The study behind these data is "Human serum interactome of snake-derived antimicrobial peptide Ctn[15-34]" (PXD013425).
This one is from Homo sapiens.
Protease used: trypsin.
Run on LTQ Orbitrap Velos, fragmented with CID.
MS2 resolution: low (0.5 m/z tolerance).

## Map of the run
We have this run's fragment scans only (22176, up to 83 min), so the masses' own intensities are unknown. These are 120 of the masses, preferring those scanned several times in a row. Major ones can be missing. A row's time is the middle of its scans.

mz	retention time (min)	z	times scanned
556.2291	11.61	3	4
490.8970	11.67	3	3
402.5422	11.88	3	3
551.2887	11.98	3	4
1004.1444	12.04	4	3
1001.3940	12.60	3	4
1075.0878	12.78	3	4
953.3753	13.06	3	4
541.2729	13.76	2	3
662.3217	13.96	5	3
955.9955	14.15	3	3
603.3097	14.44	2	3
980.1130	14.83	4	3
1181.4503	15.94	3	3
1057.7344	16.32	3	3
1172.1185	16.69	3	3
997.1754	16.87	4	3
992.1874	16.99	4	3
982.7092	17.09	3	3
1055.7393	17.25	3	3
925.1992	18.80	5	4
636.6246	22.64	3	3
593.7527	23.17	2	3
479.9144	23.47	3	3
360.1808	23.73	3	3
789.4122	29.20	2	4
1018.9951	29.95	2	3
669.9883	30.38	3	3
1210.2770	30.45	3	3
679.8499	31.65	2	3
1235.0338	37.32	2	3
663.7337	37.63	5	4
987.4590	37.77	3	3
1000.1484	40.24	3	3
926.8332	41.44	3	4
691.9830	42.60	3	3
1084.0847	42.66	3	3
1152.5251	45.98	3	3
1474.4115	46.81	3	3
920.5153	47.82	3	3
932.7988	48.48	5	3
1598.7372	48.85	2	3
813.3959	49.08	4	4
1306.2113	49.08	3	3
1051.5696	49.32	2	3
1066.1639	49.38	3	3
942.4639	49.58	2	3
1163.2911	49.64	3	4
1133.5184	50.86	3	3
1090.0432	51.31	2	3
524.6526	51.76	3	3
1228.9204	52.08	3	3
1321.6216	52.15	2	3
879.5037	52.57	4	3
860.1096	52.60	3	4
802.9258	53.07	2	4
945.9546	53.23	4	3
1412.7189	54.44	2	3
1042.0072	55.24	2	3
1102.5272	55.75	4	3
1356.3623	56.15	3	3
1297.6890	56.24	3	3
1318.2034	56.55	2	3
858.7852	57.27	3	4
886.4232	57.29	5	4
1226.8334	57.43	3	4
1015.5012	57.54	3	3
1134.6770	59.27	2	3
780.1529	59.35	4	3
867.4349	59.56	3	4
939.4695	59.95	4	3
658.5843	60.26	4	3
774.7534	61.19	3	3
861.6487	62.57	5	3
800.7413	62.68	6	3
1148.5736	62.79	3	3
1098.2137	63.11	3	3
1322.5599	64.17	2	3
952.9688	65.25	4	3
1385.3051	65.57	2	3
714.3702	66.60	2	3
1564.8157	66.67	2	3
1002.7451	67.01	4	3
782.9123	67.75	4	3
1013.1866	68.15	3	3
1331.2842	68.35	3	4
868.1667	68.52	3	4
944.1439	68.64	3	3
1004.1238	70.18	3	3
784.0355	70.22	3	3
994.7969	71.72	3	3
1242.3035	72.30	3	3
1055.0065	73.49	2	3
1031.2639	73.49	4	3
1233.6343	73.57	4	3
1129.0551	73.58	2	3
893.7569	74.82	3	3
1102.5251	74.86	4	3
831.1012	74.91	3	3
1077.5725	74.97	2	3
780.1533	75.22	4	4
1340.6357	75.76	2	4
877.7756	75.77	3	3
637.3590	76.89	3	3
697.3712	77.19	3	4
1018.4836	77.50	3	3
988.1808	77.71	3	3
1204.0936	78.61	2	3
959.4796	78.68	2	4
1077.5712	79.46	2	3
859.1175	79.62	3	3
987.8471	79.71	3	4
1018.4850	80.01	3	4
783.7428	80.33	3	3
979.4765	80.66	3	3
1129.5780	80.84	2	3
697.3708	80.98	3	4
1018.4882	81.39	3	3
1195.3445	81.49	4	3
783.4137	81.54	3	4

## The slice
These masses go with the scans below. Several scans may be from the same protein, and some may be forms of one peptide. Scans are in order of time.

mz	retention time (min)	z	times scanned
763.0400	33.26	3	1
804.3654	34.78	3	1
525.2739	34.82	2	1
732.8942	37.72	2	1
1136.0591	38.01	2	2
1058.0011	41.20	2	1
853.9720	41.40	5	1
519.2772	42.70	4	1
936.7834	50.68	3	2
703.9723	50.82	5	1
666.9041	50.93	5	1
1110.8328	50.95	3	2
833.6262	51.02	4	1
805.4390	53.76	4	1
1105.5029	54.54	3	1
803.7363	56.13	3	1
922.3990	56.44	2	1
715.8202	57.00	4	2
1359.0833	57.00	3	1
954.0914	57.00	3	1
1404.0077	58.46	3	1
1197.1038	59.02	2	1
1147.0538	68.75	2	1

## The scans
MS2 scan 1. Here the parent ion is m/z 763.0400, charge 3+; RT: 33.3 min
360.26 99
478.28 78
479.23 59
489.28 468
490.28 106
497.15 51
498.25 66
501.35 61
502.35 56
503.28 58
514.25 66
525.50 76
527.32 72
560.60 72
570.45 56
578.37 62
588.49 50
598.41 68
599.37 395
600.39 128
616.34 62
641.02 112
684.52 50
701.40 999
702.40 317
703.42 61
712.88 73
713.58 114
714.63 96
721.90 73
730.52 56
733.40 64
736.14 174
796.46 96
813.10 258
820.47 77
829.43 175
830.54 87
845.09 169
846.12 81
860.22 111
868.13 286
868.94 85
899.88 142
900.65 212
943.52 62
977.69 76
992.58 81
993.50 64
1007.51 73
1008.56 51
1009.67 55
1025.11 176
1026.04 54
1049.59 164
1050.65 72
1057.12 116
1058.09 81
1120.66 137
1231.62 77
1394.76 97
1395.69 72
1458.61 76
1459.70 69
Proposed peptide: IRITDNM[Oxidation]FC[Carbamidomethyl]AGYKPDEGKR - 99%
Peak labels:
360.26: y3
489.28: y4
490.28: y4 isotope
599.37: b5
600.39: b5 isotope
641.02: y11^2+
701.40: y6
702.40: y6 isotope
829.43: y7
830.54: y7 isotope
845.09: y14^2+
899.88: b15^2+
992.58: y8
993.50: y8 isotope
1007.51: b8
1008.56: b8 isotope
1009.67: y17^2+
1049.59: y9
1050.65: y9 isotope
1057.12: b18^2+
1120.66: y10
1458.61: b12
1459.70: b12 isotope

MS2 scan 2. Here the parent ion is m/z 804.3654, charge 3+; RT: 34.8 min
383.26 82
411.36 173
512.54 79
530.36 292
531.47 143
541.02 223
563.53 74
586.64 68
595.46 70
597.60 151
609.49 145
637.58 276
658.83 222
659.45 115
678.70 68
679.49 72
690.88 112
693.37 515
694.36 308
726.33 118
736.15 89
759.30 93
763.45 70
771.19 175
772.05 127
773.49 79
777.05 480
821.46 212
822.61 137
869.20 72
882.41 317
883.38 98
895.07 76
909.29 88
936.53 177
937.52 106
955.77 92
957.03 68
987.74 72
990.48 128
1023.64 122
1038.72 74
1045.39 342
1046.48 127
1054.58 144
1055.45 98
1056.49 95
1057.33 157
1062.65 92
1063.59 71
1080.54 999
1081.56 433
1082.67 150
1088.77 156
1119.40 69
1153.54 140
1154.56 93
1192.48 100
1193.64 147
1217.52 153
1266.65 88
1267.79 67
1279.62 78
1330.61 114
Proposed peptide: AYSDM[Oxidation]REAN[Deamidated]YIGSDKYFHAR - 50%; else AYSDM[Oxidation]REANYIGSDKYFHAR at M+1 - 25%; else AYSDM[Oxidation]R[Deamidated]EANYIGSDKYFHAR - 10%
Peak labels under the best match:
383.26: y3
411.36: y6^2+
530.36: y4
541.02: y9^2+
597.60: y10^2+
693.37: y5
821.46: y6
822.61: y6 isotope
936.53: y7
937.52: y7 isotope
1023.64: y8
1045.39: y17^2+
1080.54: y9
1081.56: y9 isotope
1193.64: y10

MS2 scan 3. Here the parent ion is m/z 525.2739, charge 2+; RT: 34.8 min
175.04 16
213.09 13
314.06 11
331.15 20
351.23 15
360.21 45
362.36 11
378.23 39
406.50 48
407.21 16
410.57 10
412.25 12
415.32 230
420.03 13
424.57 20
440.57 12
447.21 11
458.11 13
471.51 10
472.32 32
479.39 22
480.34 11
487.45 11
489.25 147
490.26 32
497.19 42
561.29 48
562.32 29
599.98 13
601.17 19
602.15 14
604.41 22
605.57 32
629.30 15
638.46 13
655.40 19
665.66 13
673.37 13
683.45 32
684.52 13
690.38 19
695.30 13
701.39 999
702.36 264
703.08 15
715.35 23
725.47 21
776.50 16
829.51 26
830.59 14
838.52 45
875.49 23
Relative to scan 1, the neutral mass is about 1237.56 Da lighter. Recurring here: scan 1's y3, y4, y6 and y7.
Proposed peptide: GYKPDEGKR - 99%
Peak labels:
331.15: b3-H2O
360.21: y3
415.32: y7^2+
472.32: y4-NH3
489.25: y4
490.26: y4 isotope
561.29: b5
604.41: y5
683.45: y6-H2O
684.52: y6-H2O isotope
701.39: y6
702.36: y6 isotope
829.51: y7
830.59: y7 isotope
875.49: b8

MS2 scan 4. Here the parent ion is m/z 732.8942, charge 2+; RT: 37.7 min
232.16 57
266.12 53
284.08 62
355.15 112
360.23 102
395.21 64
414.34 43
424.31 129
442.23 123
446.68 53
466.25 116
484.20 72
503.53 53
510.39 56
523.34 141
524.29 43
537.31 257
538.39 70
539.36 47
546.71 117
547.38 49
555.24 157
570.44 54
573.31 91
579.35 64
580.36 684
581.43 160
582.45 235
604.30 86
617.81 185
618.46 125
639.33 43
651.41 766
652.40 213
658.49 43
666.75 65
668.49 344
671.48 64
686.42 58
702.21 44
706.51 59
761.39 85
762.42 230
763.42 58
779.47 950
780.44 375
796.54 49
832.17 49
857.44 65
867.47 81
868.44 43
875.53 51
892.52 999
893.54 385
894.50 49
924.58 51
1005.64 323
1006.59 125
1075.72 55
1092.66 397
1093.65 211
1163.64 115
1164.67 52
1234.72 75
Proposed peptide: ETAASLLQAGYKGR - 99%
Peak labels:
232.16: y2
284.08: b3-H2O
355.15: b4-H2O
360.23: y3
442.23: b5-H2O
503.53: y9^2+
523.34: y4
524.29: y4 isotope
546.71: y10^2+
555.24: b6-H2O
573.31: b6
580.36: y5
581.43: y5 isotope
582.45: y11^2+
617.81: y12^2+ or b12^2+
651.41: y6
652.40: y6 isotope
658.49: a7
668.49: y13^2+
686.42: b7
762.42: y7-NH3
763.42: y7-NH3 isotope
779.47: y7
780.44: y7 isotope
796.54: b8-H2O
867.47: b9-H2O
875.53: y8-NH3
892.52: y8
893.54: y8 isotope
924.58: b10-H2O
1005.64: y9
1006.59: y9 isotope
1075.72: y10-NH3
1092.66: y10
1093.65: y10 isotope
1163.64: y11
1164.67: y11 isotope
1234.72: y12

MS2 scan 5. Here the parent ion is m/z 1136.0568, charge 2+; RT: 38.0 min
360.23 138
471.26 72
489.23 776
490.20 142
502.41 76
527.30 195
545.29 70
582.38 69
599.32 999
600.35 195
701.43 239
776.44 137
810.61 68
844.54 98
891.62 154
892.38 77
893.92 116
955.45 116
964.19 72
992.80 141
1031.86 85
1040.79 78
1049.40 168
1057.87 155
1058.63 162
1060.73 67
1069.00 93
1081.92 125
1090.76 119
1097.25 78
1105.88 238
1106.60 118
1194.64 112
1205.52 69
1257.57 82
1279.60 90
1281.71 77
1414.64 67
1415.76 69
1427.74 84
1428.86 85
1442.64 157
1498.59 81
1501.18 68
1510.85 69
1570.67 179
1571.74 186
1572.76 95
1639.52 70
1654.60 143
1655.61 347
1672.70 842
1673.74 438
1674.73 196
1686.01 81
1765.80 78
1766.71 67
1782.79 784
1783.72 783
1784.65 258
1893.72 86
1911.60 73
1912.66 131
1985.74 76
Compared with scan 1, the neutral mass is about 16.00 Da lighter. Recurring here: scan 1's b5, y3, y4, y6 and y9. Shifted by that mass: that scan's b12 to 1442.64.
Proposed peptide: IRITDNMFC[Carbamidomethyl]AGYKPDEGKR - 99%
Peak labels:
360.23: y3
471.26: y4-H2O
489.23: y4
490.20: y4 isotope
582.38: b5-NH3
599.32: b5
600.35: b5 isotope
701.43: y6
844.54: b7
1049.40: y9
1205.52: b10-NH3
1279.60: b11
1414.64: a12
1427.74: y12
1428.86: y12 isotope
1442.64: b12
1570.67: b13
1571.74: b13 isotope
1655.61: y14-NH3
1672.70: y14
1673.74: y14 isotope
1765.80: b15-NH3
1766.71: b15-NH3 isotope
1782.79: b15
1783.72: b15 isotope

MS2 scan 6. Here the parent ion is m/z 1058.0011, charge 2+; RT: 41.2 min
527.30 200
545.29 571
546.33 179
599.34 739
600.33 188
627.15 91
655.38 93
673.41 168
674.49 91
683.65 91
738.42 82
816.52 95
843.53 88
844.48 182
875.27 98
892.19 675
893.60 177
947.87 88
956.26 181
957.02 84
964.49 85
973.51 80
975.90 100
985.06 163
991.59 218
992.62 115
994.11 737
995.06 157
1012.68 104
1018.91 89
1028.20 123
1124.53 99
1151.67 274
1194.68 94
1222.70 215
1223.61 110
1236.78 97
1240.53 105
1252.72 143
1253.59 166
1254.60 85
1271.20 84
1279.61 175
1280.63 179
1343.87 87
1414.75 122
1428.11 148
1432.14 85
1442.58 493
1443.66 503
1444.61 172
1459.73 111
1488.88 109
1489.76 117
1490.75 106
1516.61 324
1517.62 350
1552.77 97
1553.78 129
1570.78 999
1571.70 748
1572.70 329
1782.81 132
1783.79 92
Compared with scan 5, this peptide measures about 156.11 Da lighter. The peaks in common include scan 5's b5, b7, b11, b12, b13 and b15. Shifted by that mass: scan 5's y6 to 545.29 (y5 here), y9 to 893.60 (y8 here), y14 to 1516.61 (y13 here).
Proposed peptide: IRITDNMFC[Carbamidomethyl]AGYKPDEGK - 99%
Peak labels:
527.30: y5-H2O
545.29: y5
546.33: y5 isotope
599.34: b5
600.33: b5 isotope
655.38: y6-H2O
673.41: y6
674.49: y6 isotope
816.52: a7 or y14^2+
844.48: b7
892.19: b15^2+
893.60: y8
964.49: y9
973.51: b8-H2O
991.59: b8
992.62: b8 isotope
1124.53: y10
1151.67: b9
1222.70: b10
1223.61: b10 isotope
1253.59: y11-H2O
1254.60: y11-H2O isotope
1279.61: b11
1442.58: b12
1443.66: b12 isotope
1516.61: y13
1517.62: y13 isotope
1552.77: b13-H2O
1553.78: b13-NH3
1570.78: b13
1571.70: b13 isotope
1782.81: b15
1783.79: b15 isotope

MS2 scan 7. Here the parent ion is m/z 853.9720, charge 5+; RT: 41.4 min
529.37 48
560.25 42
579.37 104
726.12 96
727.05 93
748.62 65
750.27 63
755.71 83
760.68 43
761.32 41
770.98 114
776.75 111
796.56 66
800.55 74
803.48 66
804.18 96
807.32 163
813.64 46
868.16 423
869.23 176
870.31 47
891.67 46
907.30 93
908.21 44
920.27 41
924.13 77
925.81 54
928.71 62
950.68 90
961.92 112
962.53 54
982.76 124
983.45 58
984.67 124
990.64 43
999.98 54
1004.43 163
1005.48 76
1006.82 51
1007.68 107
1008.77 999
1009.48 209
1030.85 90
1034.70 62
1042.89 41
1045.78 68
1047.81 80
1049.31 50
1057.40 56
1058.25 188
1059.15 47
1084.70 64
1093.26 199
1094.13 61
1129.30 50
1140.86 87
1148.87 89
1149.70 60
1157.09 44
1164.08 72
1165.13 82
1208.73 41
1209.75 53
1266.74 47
Proposed peptide: FSPATHPSEGLEENYC[Carbamidomethyl]RNPDN[Deamidated]DPQGPWC[Carbamidomethyl]YTTDPEKR - 25%; else FSPATHPSEGLEENYC[Carbamidomethyl]RNPDNDPQ[Deamidated]GPWC[Carbamidomethyl]YTTDPEKR - 20%; else FSPATHPSEGLEENYC[Carbamidomethyl]RN[Deamidated]PDNDPQGPWC[Carbamidomethyl]YTTDPEKR - 15%; else FSPATHPSEGLEENYC[Carbamidomethyl]RNPDNDPQGPWC[Carbamidomethyl]YTTDPEKR at M+1 - 10%
Peak labels under the best match:
529.37: y4
807.32: b8-H2O
868.16: y14^2+
1009.48: y8
1140.86: b29^3+
1266.74: b22^2+

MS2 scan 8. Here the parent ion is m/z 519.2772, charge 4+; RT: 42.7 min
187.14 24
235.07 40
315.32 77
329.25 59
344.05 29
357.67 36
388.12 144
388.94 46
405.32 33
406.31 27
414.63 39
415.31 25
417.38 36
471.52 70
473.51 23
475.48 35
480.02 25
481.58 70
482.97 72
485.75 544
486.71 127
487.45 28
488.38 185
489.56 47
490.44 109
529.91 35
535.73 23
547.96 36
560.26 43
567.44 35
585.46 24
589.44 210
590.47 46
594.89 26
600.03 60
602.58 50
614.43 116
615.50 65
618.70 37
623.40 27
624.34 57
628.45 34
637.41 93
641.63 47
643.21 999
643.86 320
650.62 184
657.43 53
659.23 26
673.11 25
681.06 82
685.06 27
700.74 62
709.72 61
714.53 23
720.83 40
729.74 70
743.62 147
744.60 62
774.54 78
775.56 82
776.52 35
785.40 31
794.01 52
Proposed peptide: GRVTGWGNLKETWTANVGK - 99%
Peak labels:
417.38: y4
488.38: y5
489.56: y5 isotope
589.44: y6
590.47: y6 isotope
650.62: b12^2+
657.43: b6
681.06: y12^2+
714.53: b7
743.62: b13^2+
775.56: y7
776.52: y7 isotope

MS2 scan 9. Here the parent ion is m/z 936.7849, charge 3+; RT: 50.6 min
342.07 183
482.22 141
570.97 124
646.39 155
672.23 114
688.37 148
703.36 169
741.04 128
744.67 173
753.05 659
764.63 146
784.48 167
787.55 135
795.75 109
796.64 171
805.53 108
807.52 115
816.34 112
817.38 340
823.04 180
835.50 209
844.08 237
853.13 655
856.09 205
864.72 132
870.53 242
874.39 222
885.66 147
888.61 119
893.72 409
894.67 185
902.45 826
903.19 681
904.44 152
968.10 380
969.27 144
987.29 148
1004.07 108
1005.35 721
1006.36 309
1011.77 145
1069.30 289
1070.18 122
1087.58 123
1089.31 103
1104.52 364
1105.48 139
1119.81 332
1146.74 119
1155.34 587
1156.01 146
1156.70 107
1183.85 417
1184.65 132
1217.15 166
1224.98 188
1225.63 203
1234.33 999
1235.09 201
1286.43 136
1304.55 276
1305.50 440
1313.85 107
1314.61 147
Proposed peptide: TVDKSTGKPTLYNVSLVMSDTAGTC[Carbamidomethyl]Y - 99%
Peak labels:
342.07: y2
482.22: y4-H2O
646.39: b12^2+
672.23: y6
703.36: b13^2+
753.05: b14^2+
787.55: b15-H2O^2+ or y7
796.64: b15^2+
817.38: b8
844.08: b16-H2O^2+
853.13: b16^2+
874.39: y8
893.72: b17-H2O^2+
902.45: b17^2+
968.10: b18^2+
1005.35: y9
1006.36: y9 isotope
1011.77: b19^2+
1069.30: b20^2+
1089.31: y20^2+
1104.52: y10
1105.48: y10 isotope
1119.81: b21^2+
1155.34: b22^2+
1183.85: b23^2+
1234.33: b24^2+
1304.55: y12
1314.61: b25^2+

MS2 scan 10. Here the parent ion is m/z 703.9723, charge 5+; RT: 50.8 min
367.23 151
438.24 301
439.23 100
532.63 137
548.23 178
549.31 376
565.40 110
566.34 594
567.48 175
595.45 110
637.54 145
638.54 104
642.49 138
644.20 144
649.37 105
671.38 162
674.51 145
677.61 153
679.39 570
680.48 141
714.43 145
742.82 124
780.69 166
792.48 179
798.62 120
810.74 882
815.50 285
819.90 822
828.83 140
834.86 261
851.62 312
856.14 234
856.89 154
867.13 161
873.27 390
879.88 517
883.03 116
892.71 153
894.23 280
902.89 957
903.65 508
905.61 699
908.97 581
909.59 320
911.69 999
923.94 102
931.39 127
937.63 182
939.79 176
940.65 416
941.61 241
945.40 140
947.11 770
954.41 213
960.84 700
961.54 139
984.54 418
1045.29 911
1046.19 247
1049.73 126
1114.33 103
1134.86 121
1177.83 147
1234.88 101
Proposed peptide: LKKPVAFS[Formyl]DYIHPVC[Carbamidomethyl]LPDRETAASLLQAGYK - 60%; else [Formyl]-LKKPVAFSDYIHPVC[Carbamidomethyl]LPDRETAASLLQAGYK - 20%
The fragments leave the site open.
Peak labels under the best match:
367.23: y3
438.24: y4
439.23: y4 isotope
549.31: y5-NH3 or b5-NH3
566.34: y5
567.48: y5 isotope
637.54: b6
679.39: y6
680.48: y6 isotope
714.43: b12^2+
780.69: y21^3+
792.48: y7
810.74: y15^2+
867.13: y16^2+
873.27: y23^3+
879.88: b23^3+
892.71: b15^2+
908.97: b24^3+
911.69: y24^3+
947.11: y17^2+
960.84: y25^3+
984.54: b26^3+ or y26^3+
1045.29: y19^2+

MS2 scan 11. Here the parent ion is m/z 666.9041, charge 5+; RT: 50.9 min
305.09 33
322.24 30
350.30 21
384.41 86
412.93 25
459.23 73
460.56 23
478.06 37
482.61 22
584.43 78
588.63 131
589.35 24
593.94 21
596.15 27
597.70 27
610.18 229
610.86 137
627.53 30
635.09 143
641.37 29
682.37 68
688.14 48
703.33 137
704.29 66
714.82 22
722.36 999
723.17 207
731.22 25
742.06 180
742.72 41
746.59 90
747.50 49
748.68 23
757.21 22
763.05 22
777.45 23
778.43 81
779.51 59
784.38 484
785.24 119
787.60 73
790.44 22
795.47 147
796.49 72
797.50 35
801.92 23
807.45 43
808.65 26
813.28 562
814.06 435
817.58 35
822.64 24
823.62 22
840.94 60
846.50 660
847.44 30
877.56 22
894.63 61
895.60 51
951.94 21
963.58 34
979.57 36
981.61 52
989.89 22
Proposed peptide: WYQM[Oxidation]GIVSWGEGC[Carbamidomethyl]DRDGKYGFYTHVFR - 99%
Peak labels:
350.30: b2
682.37: b5
703.33: y17^3+
722.36: y18^3+
778.43: b6-NH3 or y19-H2O^3+
784.38: y19^3+
795.47: b6
796.49: b6 isotope
813.28: y20^3+
822.64: y6
846.50: y21^3+
894.63: b7
963.58: b8-H2O
981.61: b8

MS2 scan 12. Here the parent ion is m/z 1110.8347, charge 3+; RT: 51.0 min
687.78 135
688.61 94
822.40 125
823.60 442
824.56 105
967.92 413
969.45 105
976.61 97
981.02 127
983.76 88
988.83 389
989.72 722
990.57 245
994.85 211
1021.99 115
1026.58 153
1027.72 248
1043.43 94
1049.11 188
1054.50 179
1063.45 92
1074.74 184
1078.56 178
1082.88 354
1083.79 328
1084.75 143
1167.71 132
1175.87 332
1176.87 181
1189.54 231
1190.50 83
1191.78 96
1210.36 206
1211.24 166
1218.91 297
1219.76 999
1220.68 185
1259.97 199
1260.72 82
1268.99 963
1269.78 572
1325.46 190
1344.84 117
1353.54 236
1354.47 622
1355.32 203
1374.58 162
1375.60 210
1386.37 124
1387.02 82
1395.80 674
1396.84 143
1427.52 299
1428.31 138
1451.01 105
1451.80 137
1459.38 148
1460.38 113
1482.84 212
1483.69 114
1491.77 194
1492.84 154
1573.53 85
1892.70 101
Proposed peptide: WYQM[Oxidation]GIVSWGEGC[Carbamidomethyl]DRDGKYGFYTHVFR - 98%
Peak labels:
822.40: y6
823.60: y13^2+
969.45: y7
989.72: y16^2+
1026.58: y8
1049.11: y26^3+
1082.88: y18^2+
1167.71: b9
1175.87: y19^2+
1189.54: y9
1190.50: y9 isotope
1218.91: y20^2+
1268.99: y21^2+
1353.54: b11 or y23^2+
1374.58: y11
1387.02: b23^2+
1427.52: y24^2+

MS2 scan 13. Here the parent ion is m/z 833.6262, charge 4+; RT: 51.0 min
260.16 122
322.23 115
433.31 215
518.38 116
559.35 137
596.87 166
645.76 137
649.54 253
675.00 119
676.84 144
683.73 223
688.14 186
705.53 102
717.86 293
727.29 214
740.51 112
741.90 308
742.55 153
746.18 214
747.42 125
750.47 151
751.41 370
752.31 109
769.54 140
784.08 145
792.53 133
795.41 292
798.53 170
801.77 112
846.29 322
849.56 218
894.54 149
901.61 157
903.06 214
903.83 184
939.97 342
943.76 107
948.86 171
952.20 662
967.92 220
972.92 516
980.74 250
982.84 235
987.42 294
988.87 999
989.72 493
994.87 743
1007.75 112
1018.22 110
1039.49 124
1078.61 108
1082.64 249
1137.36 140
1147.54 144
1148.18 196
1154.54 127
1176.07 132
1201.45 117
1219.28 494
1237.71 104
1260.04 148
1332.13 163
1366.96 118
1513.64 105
Proposed peptide: WYQM[Oxidation]GIVSWGEGC[Carbamidomethyl]DRDGKYGFYTHVFR at M+1 - 15%; else WYQM[Oxidation]GIVSWGEGC[Carbamidomethyl]DR[Deamidated]DGKYGFYTHVFR - 10%
Deamidation and a 13C precursor both add about 1 Da.
Peak labels under the best match:
322.23: y2
688.14: y11^2+
795.41: b6
846.29: y21^3+
894.54: b7
903.06: y23^3+
952.20: y24^3+ or y15-H2O^2+
994.87: y25^3+
1007.75: b17^2+
1082.64: y18^2+
1219.28: y20^2+

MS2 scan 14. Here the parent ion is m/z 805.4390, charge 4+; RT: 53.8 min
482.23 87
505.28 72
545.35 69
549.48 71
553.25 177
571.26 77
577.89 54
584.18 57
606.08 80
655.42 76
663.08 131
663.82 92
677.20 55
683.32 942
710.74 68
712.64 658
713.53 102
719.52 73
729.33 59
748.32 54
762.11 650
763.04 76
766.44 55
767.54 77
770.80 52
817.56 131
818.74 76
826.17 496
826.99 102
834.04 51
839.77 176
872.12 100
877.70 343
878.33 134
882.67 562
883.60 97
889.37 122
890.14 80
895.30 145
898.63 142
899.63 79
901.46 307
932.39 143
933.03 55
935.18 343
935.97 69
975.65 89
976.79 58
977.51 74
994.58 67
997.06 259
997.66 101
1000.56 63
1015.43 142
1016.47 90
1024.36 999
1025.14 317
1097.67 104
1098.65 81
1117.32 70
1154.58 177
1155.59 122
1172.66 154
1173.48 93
Proposed peptide: ETWTANVGKGQPSVLQVVNLPIVERPVC[Carbamidomethyl]K - 99%
Peak labels:
549.48: y9^2+
571.26: b5-H2O
606.08: y10^2+
663.08: y11^2+
683.32: y18^3+
712.64: y12^2+
762.11: y13^2+
826.17: y14^2+
839.77: y23^3+ or b16-H2O^2+
877.70: y24^3+
882.67: y15^2+
898.63: b17^2+
901.46: y25^3+
932.39: y16^2+
935.18: y26^3+
975.65: y17^2+
1000.56: y8
1024.36: y18^2+
1097.67: y9
1098.65: y9 isotope
1154.58: b11-H2O
1172.66: b11
1173.48: b11 isotope

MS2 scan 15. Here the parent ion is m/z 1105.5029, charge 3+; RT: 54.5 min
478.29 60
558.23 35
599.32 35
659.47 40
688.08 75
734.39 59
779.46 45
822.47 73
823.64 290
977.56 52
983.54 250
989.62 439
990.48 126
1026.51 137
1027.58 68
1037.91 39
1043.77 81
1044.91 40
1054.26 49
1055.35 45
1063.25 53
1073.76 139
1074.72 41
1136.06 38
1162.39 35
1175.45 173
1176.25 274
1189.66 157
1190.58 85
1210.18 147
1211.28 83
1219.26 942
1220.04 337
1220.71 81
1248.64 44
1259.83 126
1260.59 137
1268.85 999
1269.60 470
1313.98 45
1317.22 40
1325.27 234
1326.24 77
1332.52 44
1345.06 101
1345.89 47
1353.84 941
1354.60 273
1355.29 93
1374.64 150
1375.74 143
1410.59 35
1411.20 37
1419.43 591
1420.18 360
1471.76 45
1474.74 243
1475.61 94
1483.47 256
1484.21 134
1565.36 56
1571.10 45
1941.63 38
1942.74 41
Against scan 12, the neutral mass is about 16.00 Da lighter. Recurring here: scan 12's y8, y9, y11, y13^2+, y16^2+, y19^2+, y20^2+ and y21^2+. Moved by the same mass, divided by the ion's charge: that scan's y24^2+ to 1419.43, y26^3+ to 1043.77.
Proposed peptide: WYQMGIVSWGEGC[Carbamidomethyl]DRDGKYGFYTHVFR - 99%
Peak labels:
478.29: b3
558.23: y4
688.08: y11^2+
779.46: b6
822.47: y6
823.64: y13^2+
989.62: y16^2+
1026.51: y8
1027.58: y8 isotope
1043.77: y26^3+
1054.26: y17^2+
1073.76: y18-H2O^2+
1136.06: b19-H2O^2+
1175.45: y19^2+
1189.66: y9
1210.18: y20-H2O^2+
1219.26: y20^2+
1259.83: y21-H2O^2+
1268.85: y21^2+
1325.27: y22^2+
1345.06: y23-H2O^2+ or y23-NH3^2+
1353.84: y23^2+
1374.64: y11
1375.74: y11 isotope
1419.43: y24^2+
1471.76: y12-H2O
1483.47: y25^2+

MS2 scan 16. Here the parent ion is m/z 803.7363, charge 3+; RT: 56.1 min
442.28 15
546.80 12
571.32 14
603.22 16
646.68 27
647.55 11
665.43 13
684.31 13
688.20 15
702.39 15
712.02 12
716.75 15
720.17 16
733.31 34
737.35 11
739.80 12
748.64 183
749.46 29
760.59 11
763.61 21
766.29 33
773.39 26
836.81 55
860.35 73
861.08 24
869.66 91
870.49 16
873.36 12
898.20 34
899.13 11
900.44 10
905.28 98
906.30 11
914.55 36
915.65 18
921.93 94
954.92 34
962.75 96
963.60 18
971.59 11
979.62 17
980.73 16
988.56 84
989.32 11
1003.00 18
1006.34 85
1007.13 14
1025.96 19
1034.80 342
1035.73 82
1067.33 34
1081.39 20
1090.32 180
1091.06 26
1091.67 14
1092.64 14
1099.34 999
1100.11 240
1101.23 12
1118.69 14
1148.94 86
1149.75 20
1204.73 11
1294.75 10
Proposed peptide: IVEGSDAEIGM[Oxidation]SPWQVMLFRK - 98%
Peak labels:
646.68: y10^2+
733.31: y19^3+
748.64: y12^2+
766.29: y20^3+
773.39: a8
860.35: y14-H2O^2+
869.66: y14^2+
905.28: y15^2+
914.55: b9
915.65: b9 isotope
962.75: y16^2+
1006.34: y17^2+
1034.80: y18^2+
1099.34: y19^2+
1148.94: y20^2+

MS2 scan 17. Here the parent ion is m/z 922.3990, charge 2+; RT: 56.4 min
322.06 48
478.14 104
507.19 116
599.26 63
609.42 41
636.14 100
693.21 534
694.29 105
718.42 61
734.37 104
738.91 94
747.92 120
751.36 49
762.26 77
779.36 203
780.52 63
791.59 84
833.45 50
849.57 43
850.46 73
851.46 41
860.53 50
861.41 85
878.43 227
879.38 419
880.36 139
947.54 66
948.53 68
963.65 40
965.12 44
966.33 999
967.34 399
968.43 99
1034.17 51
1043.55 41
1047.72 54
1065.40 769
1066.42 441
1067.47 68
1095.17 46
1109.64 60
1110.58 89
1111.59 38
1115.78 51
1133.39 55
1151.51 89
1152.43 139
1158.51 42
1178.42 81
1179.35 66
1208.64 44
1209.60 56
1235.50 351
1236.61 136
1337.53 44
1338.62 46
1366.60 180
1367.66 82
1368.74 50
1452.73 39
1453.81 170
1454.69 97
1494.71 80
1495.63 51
Relative to scan 15, this peptide measures about 1470.70 Da lighter. The peaks in common include that scan's b3 and b6. Moved by the same mass, divided by the ion's charge: that scan's y25^2+ to 747.92 (y13^2+ here).
Proposed peptide: WYQMGIVSWGEGC[Carbamidomethyl]DR - 99%
Peak labels:
322.06: a2
478.14: b3
507.19: y4
636.14: y5
693.21: y6
694.29: y6 isotope
738.91: y13-H2O^2+
747.92: y13^2+
751.36: a6
762.26: b6-NH3
779.36: b6
780.52: b6 isotope
850.46: a7
860.53: b7-H2O
861.41: b7-NH3
878.43: b7
879.38: y7
880.36: y7 isotope
947.54: b8-H2O
966.33: y8
967.34: y8 isotope
1065.40: y9
1066.42: y9 isotope
1133.39: b9-H2O
1151.51: b9
1178.42: y10
1179.35: y10 isotope
1208.64: b10
1235.50: y11
1236.61: y11 isotope
1337.53: b11
1338.62: b11 isotope
1366.60: y12
1367.66: y12 isotope
1494.71: y13
1495.63: y13 isotope

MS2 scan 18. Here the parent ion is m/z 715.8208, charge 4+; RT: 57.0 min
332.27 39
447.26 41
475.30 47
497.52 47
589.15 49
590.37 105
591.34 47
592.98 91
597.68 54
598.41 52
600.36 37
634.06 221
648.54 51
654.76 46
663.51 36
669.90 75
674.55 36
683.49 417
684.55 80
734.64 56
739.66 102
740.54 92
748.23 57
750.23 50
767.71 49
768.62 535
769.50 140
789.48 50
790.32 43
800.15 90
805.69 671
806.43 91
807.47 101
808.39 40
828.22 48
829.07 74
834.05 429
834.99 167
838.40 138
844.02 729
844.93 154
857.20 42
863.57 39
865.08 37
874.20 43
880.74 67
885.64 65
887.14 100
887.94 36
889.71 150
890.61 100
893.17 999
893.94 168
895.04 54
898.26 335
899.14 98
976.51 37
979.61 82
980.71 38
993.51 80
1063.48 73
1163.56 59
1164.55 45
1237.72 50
Proposed peptide: SPFN[Deamidated]NRWYQMGIVSWGEGC[Carbamidomethyl]DRDGK - 50%; else SPFNN[Deamidated]RWYQMGIVSWGEGC[Carbamidomethyl]DRDGK - 25%; else SPFNNRWYQ[Deamidated]MGIVSWGEGC[Carbamidomethyl]DRDGK - 15%
The fragments leave the site open.
Peak labels under the best match:
332.27: b3
447.26: b4
475.30: y4
590.37: y5
591.34: y5 isotope
634.06: y11^2+
683.49: y12^2+
739.66: y13^2+ or b12-H2O^2+
750.23: y6
768.62: y14^2+
805.69: y20^3+
807.47: y7
808.39: y7 isotope
834.05: y15^2+
844.02: y21^3+
893.17: y22^3+
898.26: y16^2+
979.61: y17^2+
993.51: y9

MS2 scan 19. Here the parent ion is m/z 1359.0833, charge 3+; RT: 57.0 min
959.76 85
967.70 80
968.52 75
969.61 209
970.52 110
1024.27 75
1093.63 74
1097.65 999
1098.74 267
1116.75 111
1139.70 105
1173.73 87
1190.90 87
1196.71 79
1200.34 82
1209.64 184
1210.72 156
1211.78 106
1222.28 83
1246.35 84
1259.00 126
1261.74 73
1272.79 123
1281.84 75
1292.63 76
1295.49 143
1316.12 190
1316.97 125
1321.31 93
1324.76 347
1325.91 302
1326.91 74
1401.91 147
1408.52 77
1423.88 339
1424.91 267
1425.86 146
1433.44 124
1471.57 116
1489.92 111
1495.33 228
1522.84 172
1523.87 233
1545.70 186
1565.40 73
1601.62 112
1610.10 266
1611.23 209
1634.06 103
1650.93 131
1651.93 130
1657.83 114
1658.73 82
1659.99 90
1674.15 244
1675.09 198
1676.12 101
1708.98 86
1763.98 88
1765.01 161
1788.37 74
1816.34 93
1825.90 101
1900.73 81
Proposed peptide: VTGWGNLKETWTAN[Deamidated]VGKGQPSVLQVVNLPIVERPVC[Carbamidomethyl]K - 50%; else VTGWGNLKETWTANVGKGQ[Deamidated]PSVLQVVNLPIVERPVC[Carbamidomethyl]K - 15%; else VTGWGNLKETWTANVGKGQPSVLQVVN[Deamidated]LPIVERPVC[Carbamidomethyl]K - 5%; else VTGWGNLKETWTANVGKGQPSVLQ[Deamidated]VVNLPIVERPVC[Carbamidomethyl]K - 5%
Peak labels under the best match:
1024.27: y18^2+
1097.65: y9
1098.74: y9 isotope
1116.75: y20^2+ or y30^3+
1210.72: y10
1211.78: y10 isotope
1259.00: y23^2+
1272.79: b11
1292.63: y35^3+
1316.12: y24^2+
1324.76: y11
1325.91: y11 isotope
1423.88: y12
1424.91: y12 isotope
1433.44: b27^2+
1489.92: b28^2+
1495.33: y27^2+
1522.84: y13
1650.93: y14
1651.93: y14 isotope
1708.98: b32^2+
1763.98: y15
1788.37: y32^2+
1825.90: b17-H2O

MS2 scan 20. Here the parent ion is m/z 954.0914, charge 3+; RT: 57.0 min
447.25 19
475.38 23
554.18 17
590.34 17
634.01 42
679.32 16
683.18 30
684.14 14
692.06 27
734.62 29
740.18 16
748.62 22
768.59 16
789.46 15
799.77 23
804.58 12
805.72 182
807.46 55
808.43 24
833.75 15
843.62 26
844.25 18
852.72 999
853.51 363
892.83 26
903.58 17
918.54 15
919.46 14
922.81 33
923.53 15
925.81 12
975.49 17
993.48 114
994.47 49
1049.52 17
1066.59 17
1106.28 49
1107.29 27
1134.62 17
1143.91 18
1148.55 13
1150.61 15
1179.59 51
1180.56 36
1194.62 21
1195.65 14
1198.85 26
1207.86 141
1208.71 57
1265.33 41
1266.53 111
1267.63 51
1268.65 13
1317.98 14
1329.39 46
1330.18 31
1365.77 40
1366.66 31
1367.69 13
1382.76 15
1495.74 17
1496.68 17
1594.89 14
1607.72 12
Proposed peptide: SPFN[Deamidated]NRWYQMGIVSWGEGC[Carbamidomethyl]DRDGK - 75%; else SPFNN[Deamidated]RWYQMGIVSWGEGC[Carbamidomethyl]DRDGK - 20%
The fragments leave the site open.
Peak labels under the best match:
475.38: y4
634.01: y11^2+
692.06: b11^2+
748.62: b12^2+
805.72: y20^3+
807.46: y7
808.43: y7 isotope
892.83: y22^3+
993.48: y9
994.47: y9 isotope
1179.59: y10
1180.56: y10 isotope
1194.62: b9
1195.65: b9 isotope
1207.86: y20^2+
1265.33: y21^2+
1266.53: y11
1267.63: y11 isotope
1329.39: b22^2+
1365.77: y12
1366.66: y12 isotope
1495.74: b12
1496.68: b12 isotope

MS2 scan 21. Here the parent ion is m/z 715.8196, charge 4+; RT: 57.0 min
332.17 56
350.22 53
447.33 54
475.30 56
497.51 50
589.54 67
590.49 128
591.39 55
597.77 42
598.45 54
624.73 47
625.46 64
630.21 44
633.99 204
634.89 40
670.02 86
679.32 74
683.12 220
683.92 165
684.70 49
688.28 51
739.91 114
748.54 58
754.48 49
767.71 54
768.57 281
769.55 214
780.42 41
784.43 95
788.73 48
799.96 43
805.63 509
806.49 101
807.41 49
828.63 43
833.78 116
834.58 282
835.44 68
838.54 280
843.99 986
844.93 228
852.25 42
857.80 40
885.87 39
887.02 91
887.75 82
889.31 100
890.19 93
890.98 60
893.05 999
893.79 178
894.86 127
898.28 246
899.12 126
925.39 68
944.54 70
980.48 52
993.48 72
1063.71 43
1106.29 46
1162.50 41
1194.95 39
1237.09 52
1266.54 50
Proposed peptide: SPFN[Deamidated]NRWYQMGIVSWGEGC[Carbamidomethyl]DRDGK - 35%; else SPFNNRWYQ[Deamidated]MGIVSWGEGC[Carbamidomethyl]DRDGK - 35%; else SPFNN[Deamidated]RWYQMGIVSWGEGC[Carbamidomethyl]DRDGK - 25%
The fragments leave the site open.
Peak labels under the best match:
332.17: b3
447.33: b4
475.30: y4
590.49: y10^2+ or y5
597.77: b9^2+
633.99: y11^2+
683.12: y12^2+ or b11-H2O^2+
748.54: b12^2+
768.57: y14^2+
805.63: y20^3+
833.78: y15^2+
843.99: y21^3+
893.05: y22^3+
898.28: y16^2+
993.48: y9
1162.50: y10-NH3
1266.54: y11

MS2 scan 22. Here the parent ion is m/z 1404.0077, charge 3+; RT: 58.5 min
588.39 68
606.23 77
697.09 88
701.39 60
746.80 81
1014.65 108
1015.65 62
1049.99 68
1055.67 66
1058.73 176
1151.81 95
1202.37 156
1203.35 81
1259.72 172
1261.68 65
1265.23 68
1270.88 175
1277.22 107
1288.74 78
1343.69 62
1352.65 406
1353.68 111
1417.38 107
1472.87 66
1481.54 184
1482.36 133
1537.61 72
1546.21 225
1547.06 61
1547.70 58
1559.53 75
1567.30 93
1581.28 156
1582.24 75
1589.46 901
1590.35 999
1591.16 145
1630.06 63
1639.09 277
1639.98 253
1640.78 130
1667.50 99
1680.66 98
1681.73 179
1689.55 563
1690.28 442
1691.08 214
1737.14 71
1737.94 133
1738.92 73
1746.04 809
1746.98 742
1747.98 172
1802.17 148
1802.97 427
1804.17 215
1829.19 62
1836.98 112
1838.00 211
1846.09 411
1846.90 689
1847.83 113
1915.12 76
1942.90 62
Proposed peptide: YFAHSILTVSEEEWN[Deamidated]TGQ[Deamidated]TYTC[Carbamidomethyl]VVAHEALPNRVTER - 30%; else YFAHSILTVSEEEWN[Deamidated]TGQTYTC[Carbamidomethyl]VVAHEALPN[Deamidated]RVTER - 30%; else YFAHSILTVSEEEWNTGQ[Deamidated]TYTC[Carbamidomethyl]VVAHEALPN[Deamidated]RVTER - 25%
The fragments leave the site open.
Peak labels under the best match:
588.39: b5-H2O
606.23: b5
697.09: y12^2+
701.39: b6-H2O
746.80: y13^2+
1014.65: b9-H2O
1015.65: b9-H2O isotope
1055.67: y9
1058.73: y18^2+
1151.81: y20^2+
1202.37: y21^2+ or y31^3+
1259.72: y22^2+
1277.22: y33^3+
1352.65: y23^2+
1417.38: y24^2+
1472.87: y25-H2O^2+
1481.54: y25^2+
1546.21: y26^2+
1589.46: y27^2+
1639.09: y28^2+
1689.55: y29^2+
1746.04: y30^2+
1802.97: y31^2+
1846.09: y32^2+
1915.12: y33^2+

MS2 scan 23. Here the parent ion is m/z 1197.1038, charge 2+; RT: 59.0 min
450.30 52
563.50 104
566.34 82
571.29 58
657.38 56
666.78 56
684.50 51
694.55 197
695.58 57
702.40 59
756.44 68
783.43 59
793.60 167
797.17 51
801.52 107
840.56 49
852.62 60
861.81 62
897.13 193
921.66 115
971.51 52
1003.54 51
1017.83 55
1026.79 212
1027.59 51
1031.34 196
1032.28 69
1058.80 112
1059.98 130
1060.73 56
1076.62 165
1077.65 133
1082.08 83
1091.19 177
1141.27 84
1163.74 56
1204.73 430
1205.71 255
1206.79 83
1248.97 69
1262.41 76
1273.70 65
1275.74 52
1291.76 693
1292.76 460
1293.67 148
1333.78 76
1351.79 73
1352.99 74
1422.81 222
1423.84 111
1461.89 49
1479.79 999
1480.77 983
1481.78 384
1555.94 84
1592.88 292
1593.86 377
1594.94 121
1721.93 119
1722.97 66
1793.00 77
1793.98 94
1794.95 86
Compared with scan 16, the neutral mass is about 15.99 Da lighter. Moved by the same mass, divided by the ion's charge: that scan's y15^2+ to 897.13, y18^2+ to 1026.79, y19^2+ to 1091.19.
Proposed peptide: IVEGSDAEIGMSPWQVMLFRK - 99%
Peak labels:
450.30: y3
563.50: y4
694.55: y5
695.58: y5 isotope
783.43: b8-H2O
793.60: y6
797.17: y13^2+
801.52: b8
852.62: y14-H2O^2+
897.13: y15^2+
921.66: y7
971.51: b10
1026.79: y18^2+
1082.08: y19-H2O^2+
1091.19: y19^2+
1204.73: y9
1205.71: y9 isotope
1273.70: y10-H2O
1291.76: y10
1292.76: y10 isotope
1422.81: y11
1423.84: y11 isotope
1461.89: y12-H2O
1479.79: y12
1480.77: y12 isotope
1592.88: y13
1721.93: y14
1722.97: y14 isotope
1793.00: y15
1793.98: y15 isotope

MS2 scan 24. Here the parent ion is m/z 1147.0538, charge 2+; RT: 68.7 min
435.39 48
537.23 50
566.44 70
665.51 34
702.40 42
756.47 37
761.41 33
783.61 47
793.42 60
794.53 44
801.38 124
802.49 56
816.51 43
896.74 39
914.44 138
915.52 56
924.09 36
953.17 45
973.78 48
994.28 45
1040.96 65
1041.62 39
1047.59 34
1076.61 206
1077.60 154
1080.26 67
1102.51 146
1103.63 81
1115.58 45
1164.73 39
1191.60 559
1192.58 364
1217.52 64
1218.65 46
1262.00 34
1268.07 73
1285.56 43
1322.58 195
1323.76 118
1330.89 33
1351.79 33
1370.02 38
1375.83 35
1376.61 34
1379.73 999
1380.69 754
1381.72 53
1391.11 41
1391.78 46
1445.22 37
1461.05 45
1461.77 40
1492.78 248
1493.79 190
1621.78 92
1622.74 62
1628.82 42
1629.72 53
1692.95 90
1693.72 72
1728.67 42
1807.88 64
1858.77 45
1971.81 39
Against scan 23, this peptide measures about 100.10 Da lighter. Shared peaks include scan 23's b8. Moved by the same mass: that scan's y10 to 1191.60 (y9 here), y11 to 1322.58 (y10 here), y12 to 1379.73 (y11 here), y13 to 1492.78 (y12 here), y14 to 1621.78 (y13 here).
Proposed peptide: IVEGSDAEIGMS[Formyl]PWQVMLFR - 90%
Peak labels:
435.39: y3
566.44: y4
665.51: y5
793.42: y6
801.38: b8
802.49: b8 isotope
914.44: b9
915.52: b9 isotope
1040.96: y18^2+
1076.61: y8
1077.60: y8 isotope
1102.51: b11
1103.63: b11 isotope
1191.60: y9
1192.58: y9 isotope
1217.52: b12
1218.65: b12 isotope
1322.58: y10
1323.76: y10 isotope
1379.73: y11
1380.69: y11 isotope
1492.78: y12
1493.79: y12 isotope
1621.78: y13
1622.74: y13 isotope
1628.82: b15
1629.72: b15 isotope
1692.95: y14
1807.88: y15
1858.77: b17
1971.81: b18

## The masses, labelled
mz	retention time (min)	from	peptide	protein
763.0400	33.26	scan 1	IRITDNM[Oxidation]FC[Carbamidomethyl]AGYKPDEGKR	F2
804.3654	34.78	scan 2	AYSDM[Oxidation]REAN[Deamidated]YIGSDKYFHAR (modification uncertain)	SAA2 (or a close relative)
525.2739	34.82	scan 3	GYKPDEGKR	F2
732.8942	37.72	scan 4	ETAASLLQAGYKGR	F2
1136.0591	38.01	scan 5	IRITDNMFC[Carbamidomethyl]AGYKPDEGKR	F2
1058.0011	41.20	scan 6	IRITDNMFC[Carbamidomethyl]AGYKPDEGK	F2
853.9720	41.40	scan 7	FSPATHPSEGLEENYC[Carbamidomethyl]RNPDN[Deamidated]DPQGPWC[Carbamidomethyl]YTTDPEKR (only a guess)	PLG, if the peptide is right
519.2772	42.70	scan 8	GRVTGWGNLKETWTANVGK	F2
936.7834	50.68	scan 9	TVDKSTGKPTLYNVSLVMSDTAGTC[Carbamidomethyl]Y	Immunoglobulin mu heavy chain (P0DOX6)
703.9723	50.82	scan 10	LKKPVAFS[Formyl]DYIHPVC[Carbamidomethyl]LPDRETAASLLQAGYK (uncertain)	F2, if the peptide is right
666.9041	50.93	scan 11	WYQM[Oxidation]GIVSWGEGC[Carbamidomethyl]DRDGKYGFYTHVFR	F2
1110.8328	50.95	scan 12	WYQM[Oxidation]GIVSWGEGC[Carbamidomethyl]DRDGKYGFYTHVFR	F2
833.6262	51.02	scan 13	WYQM[Oxidation]GIVSWGEGC[Carbamidomethyl]DRDGKYGFYTHVFR at M+1 (only a guess)	F2, if the peptide is right
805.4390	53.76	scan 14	ETWTANVGKGQPSVLQVVNLPIVERPVC[Carbamidomethyl]K	F2
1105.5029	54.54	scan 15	WYQMGIVSWGEGC[Carbamidomethyl]DRDGKYGFYTHVFR	F2
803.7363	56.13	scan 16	IVEGSDAEIGM[Oxidation]SPWQVMLFRK	F2
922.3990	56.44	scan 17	WYQMGIVSWGEGC[Carbamidomethyl]DR	F2
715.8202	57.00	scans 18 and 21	SPFN[Deamidated]NRWYQMGIVSWGEGC[Carbamidomethyl]DRDGK (site uncertain)	F2
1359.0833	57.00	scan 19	VTGWGNLKETWTAN[Deamidated]VGKGQPSVLQVVNLPIVERPVC[Carbamidomethyl]K (uncertain)	F2, if the peptide is right
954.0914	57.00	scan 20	SPFN[Deamidated]NRWYQMGIVSWGEGC[Carbamidomethyl]DRDGK (site uncertain)	F2
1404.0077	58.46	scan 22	YFAHSILTVSEEEWN[Deamidated]TGQ[Deamidated]TYTC[Carbamidomethyl]VVAHEALPNRVTER (site uncertain)	Immunoglobulin mu heavy chain (P0DOX6)
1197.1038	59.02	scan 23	IVEGSDAEIGMSPWQVMLFRK	F2
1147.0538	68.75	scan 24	IVEGSDAEIGMS[Formyl]PWQVMLFR	F2

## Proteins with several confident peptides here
- Scans 1, 3, 4, 5, 6, 8, 11, 12, 14, 15, 16, 17, 18, 20, 21, 23 and 24: 11 peptides of Prothrombin (F2, P00734). These scans cover residues 364-384, 487-537, 542-560 and 576-608 of its 622 residues. Scans 10, 13 and 19 may belong here too.
- Scans 9 and 22: 2 peptides of Immunoglobulin mu heavy chain (P0DOX6). These scans cover residues 515-576 of its 576 residues.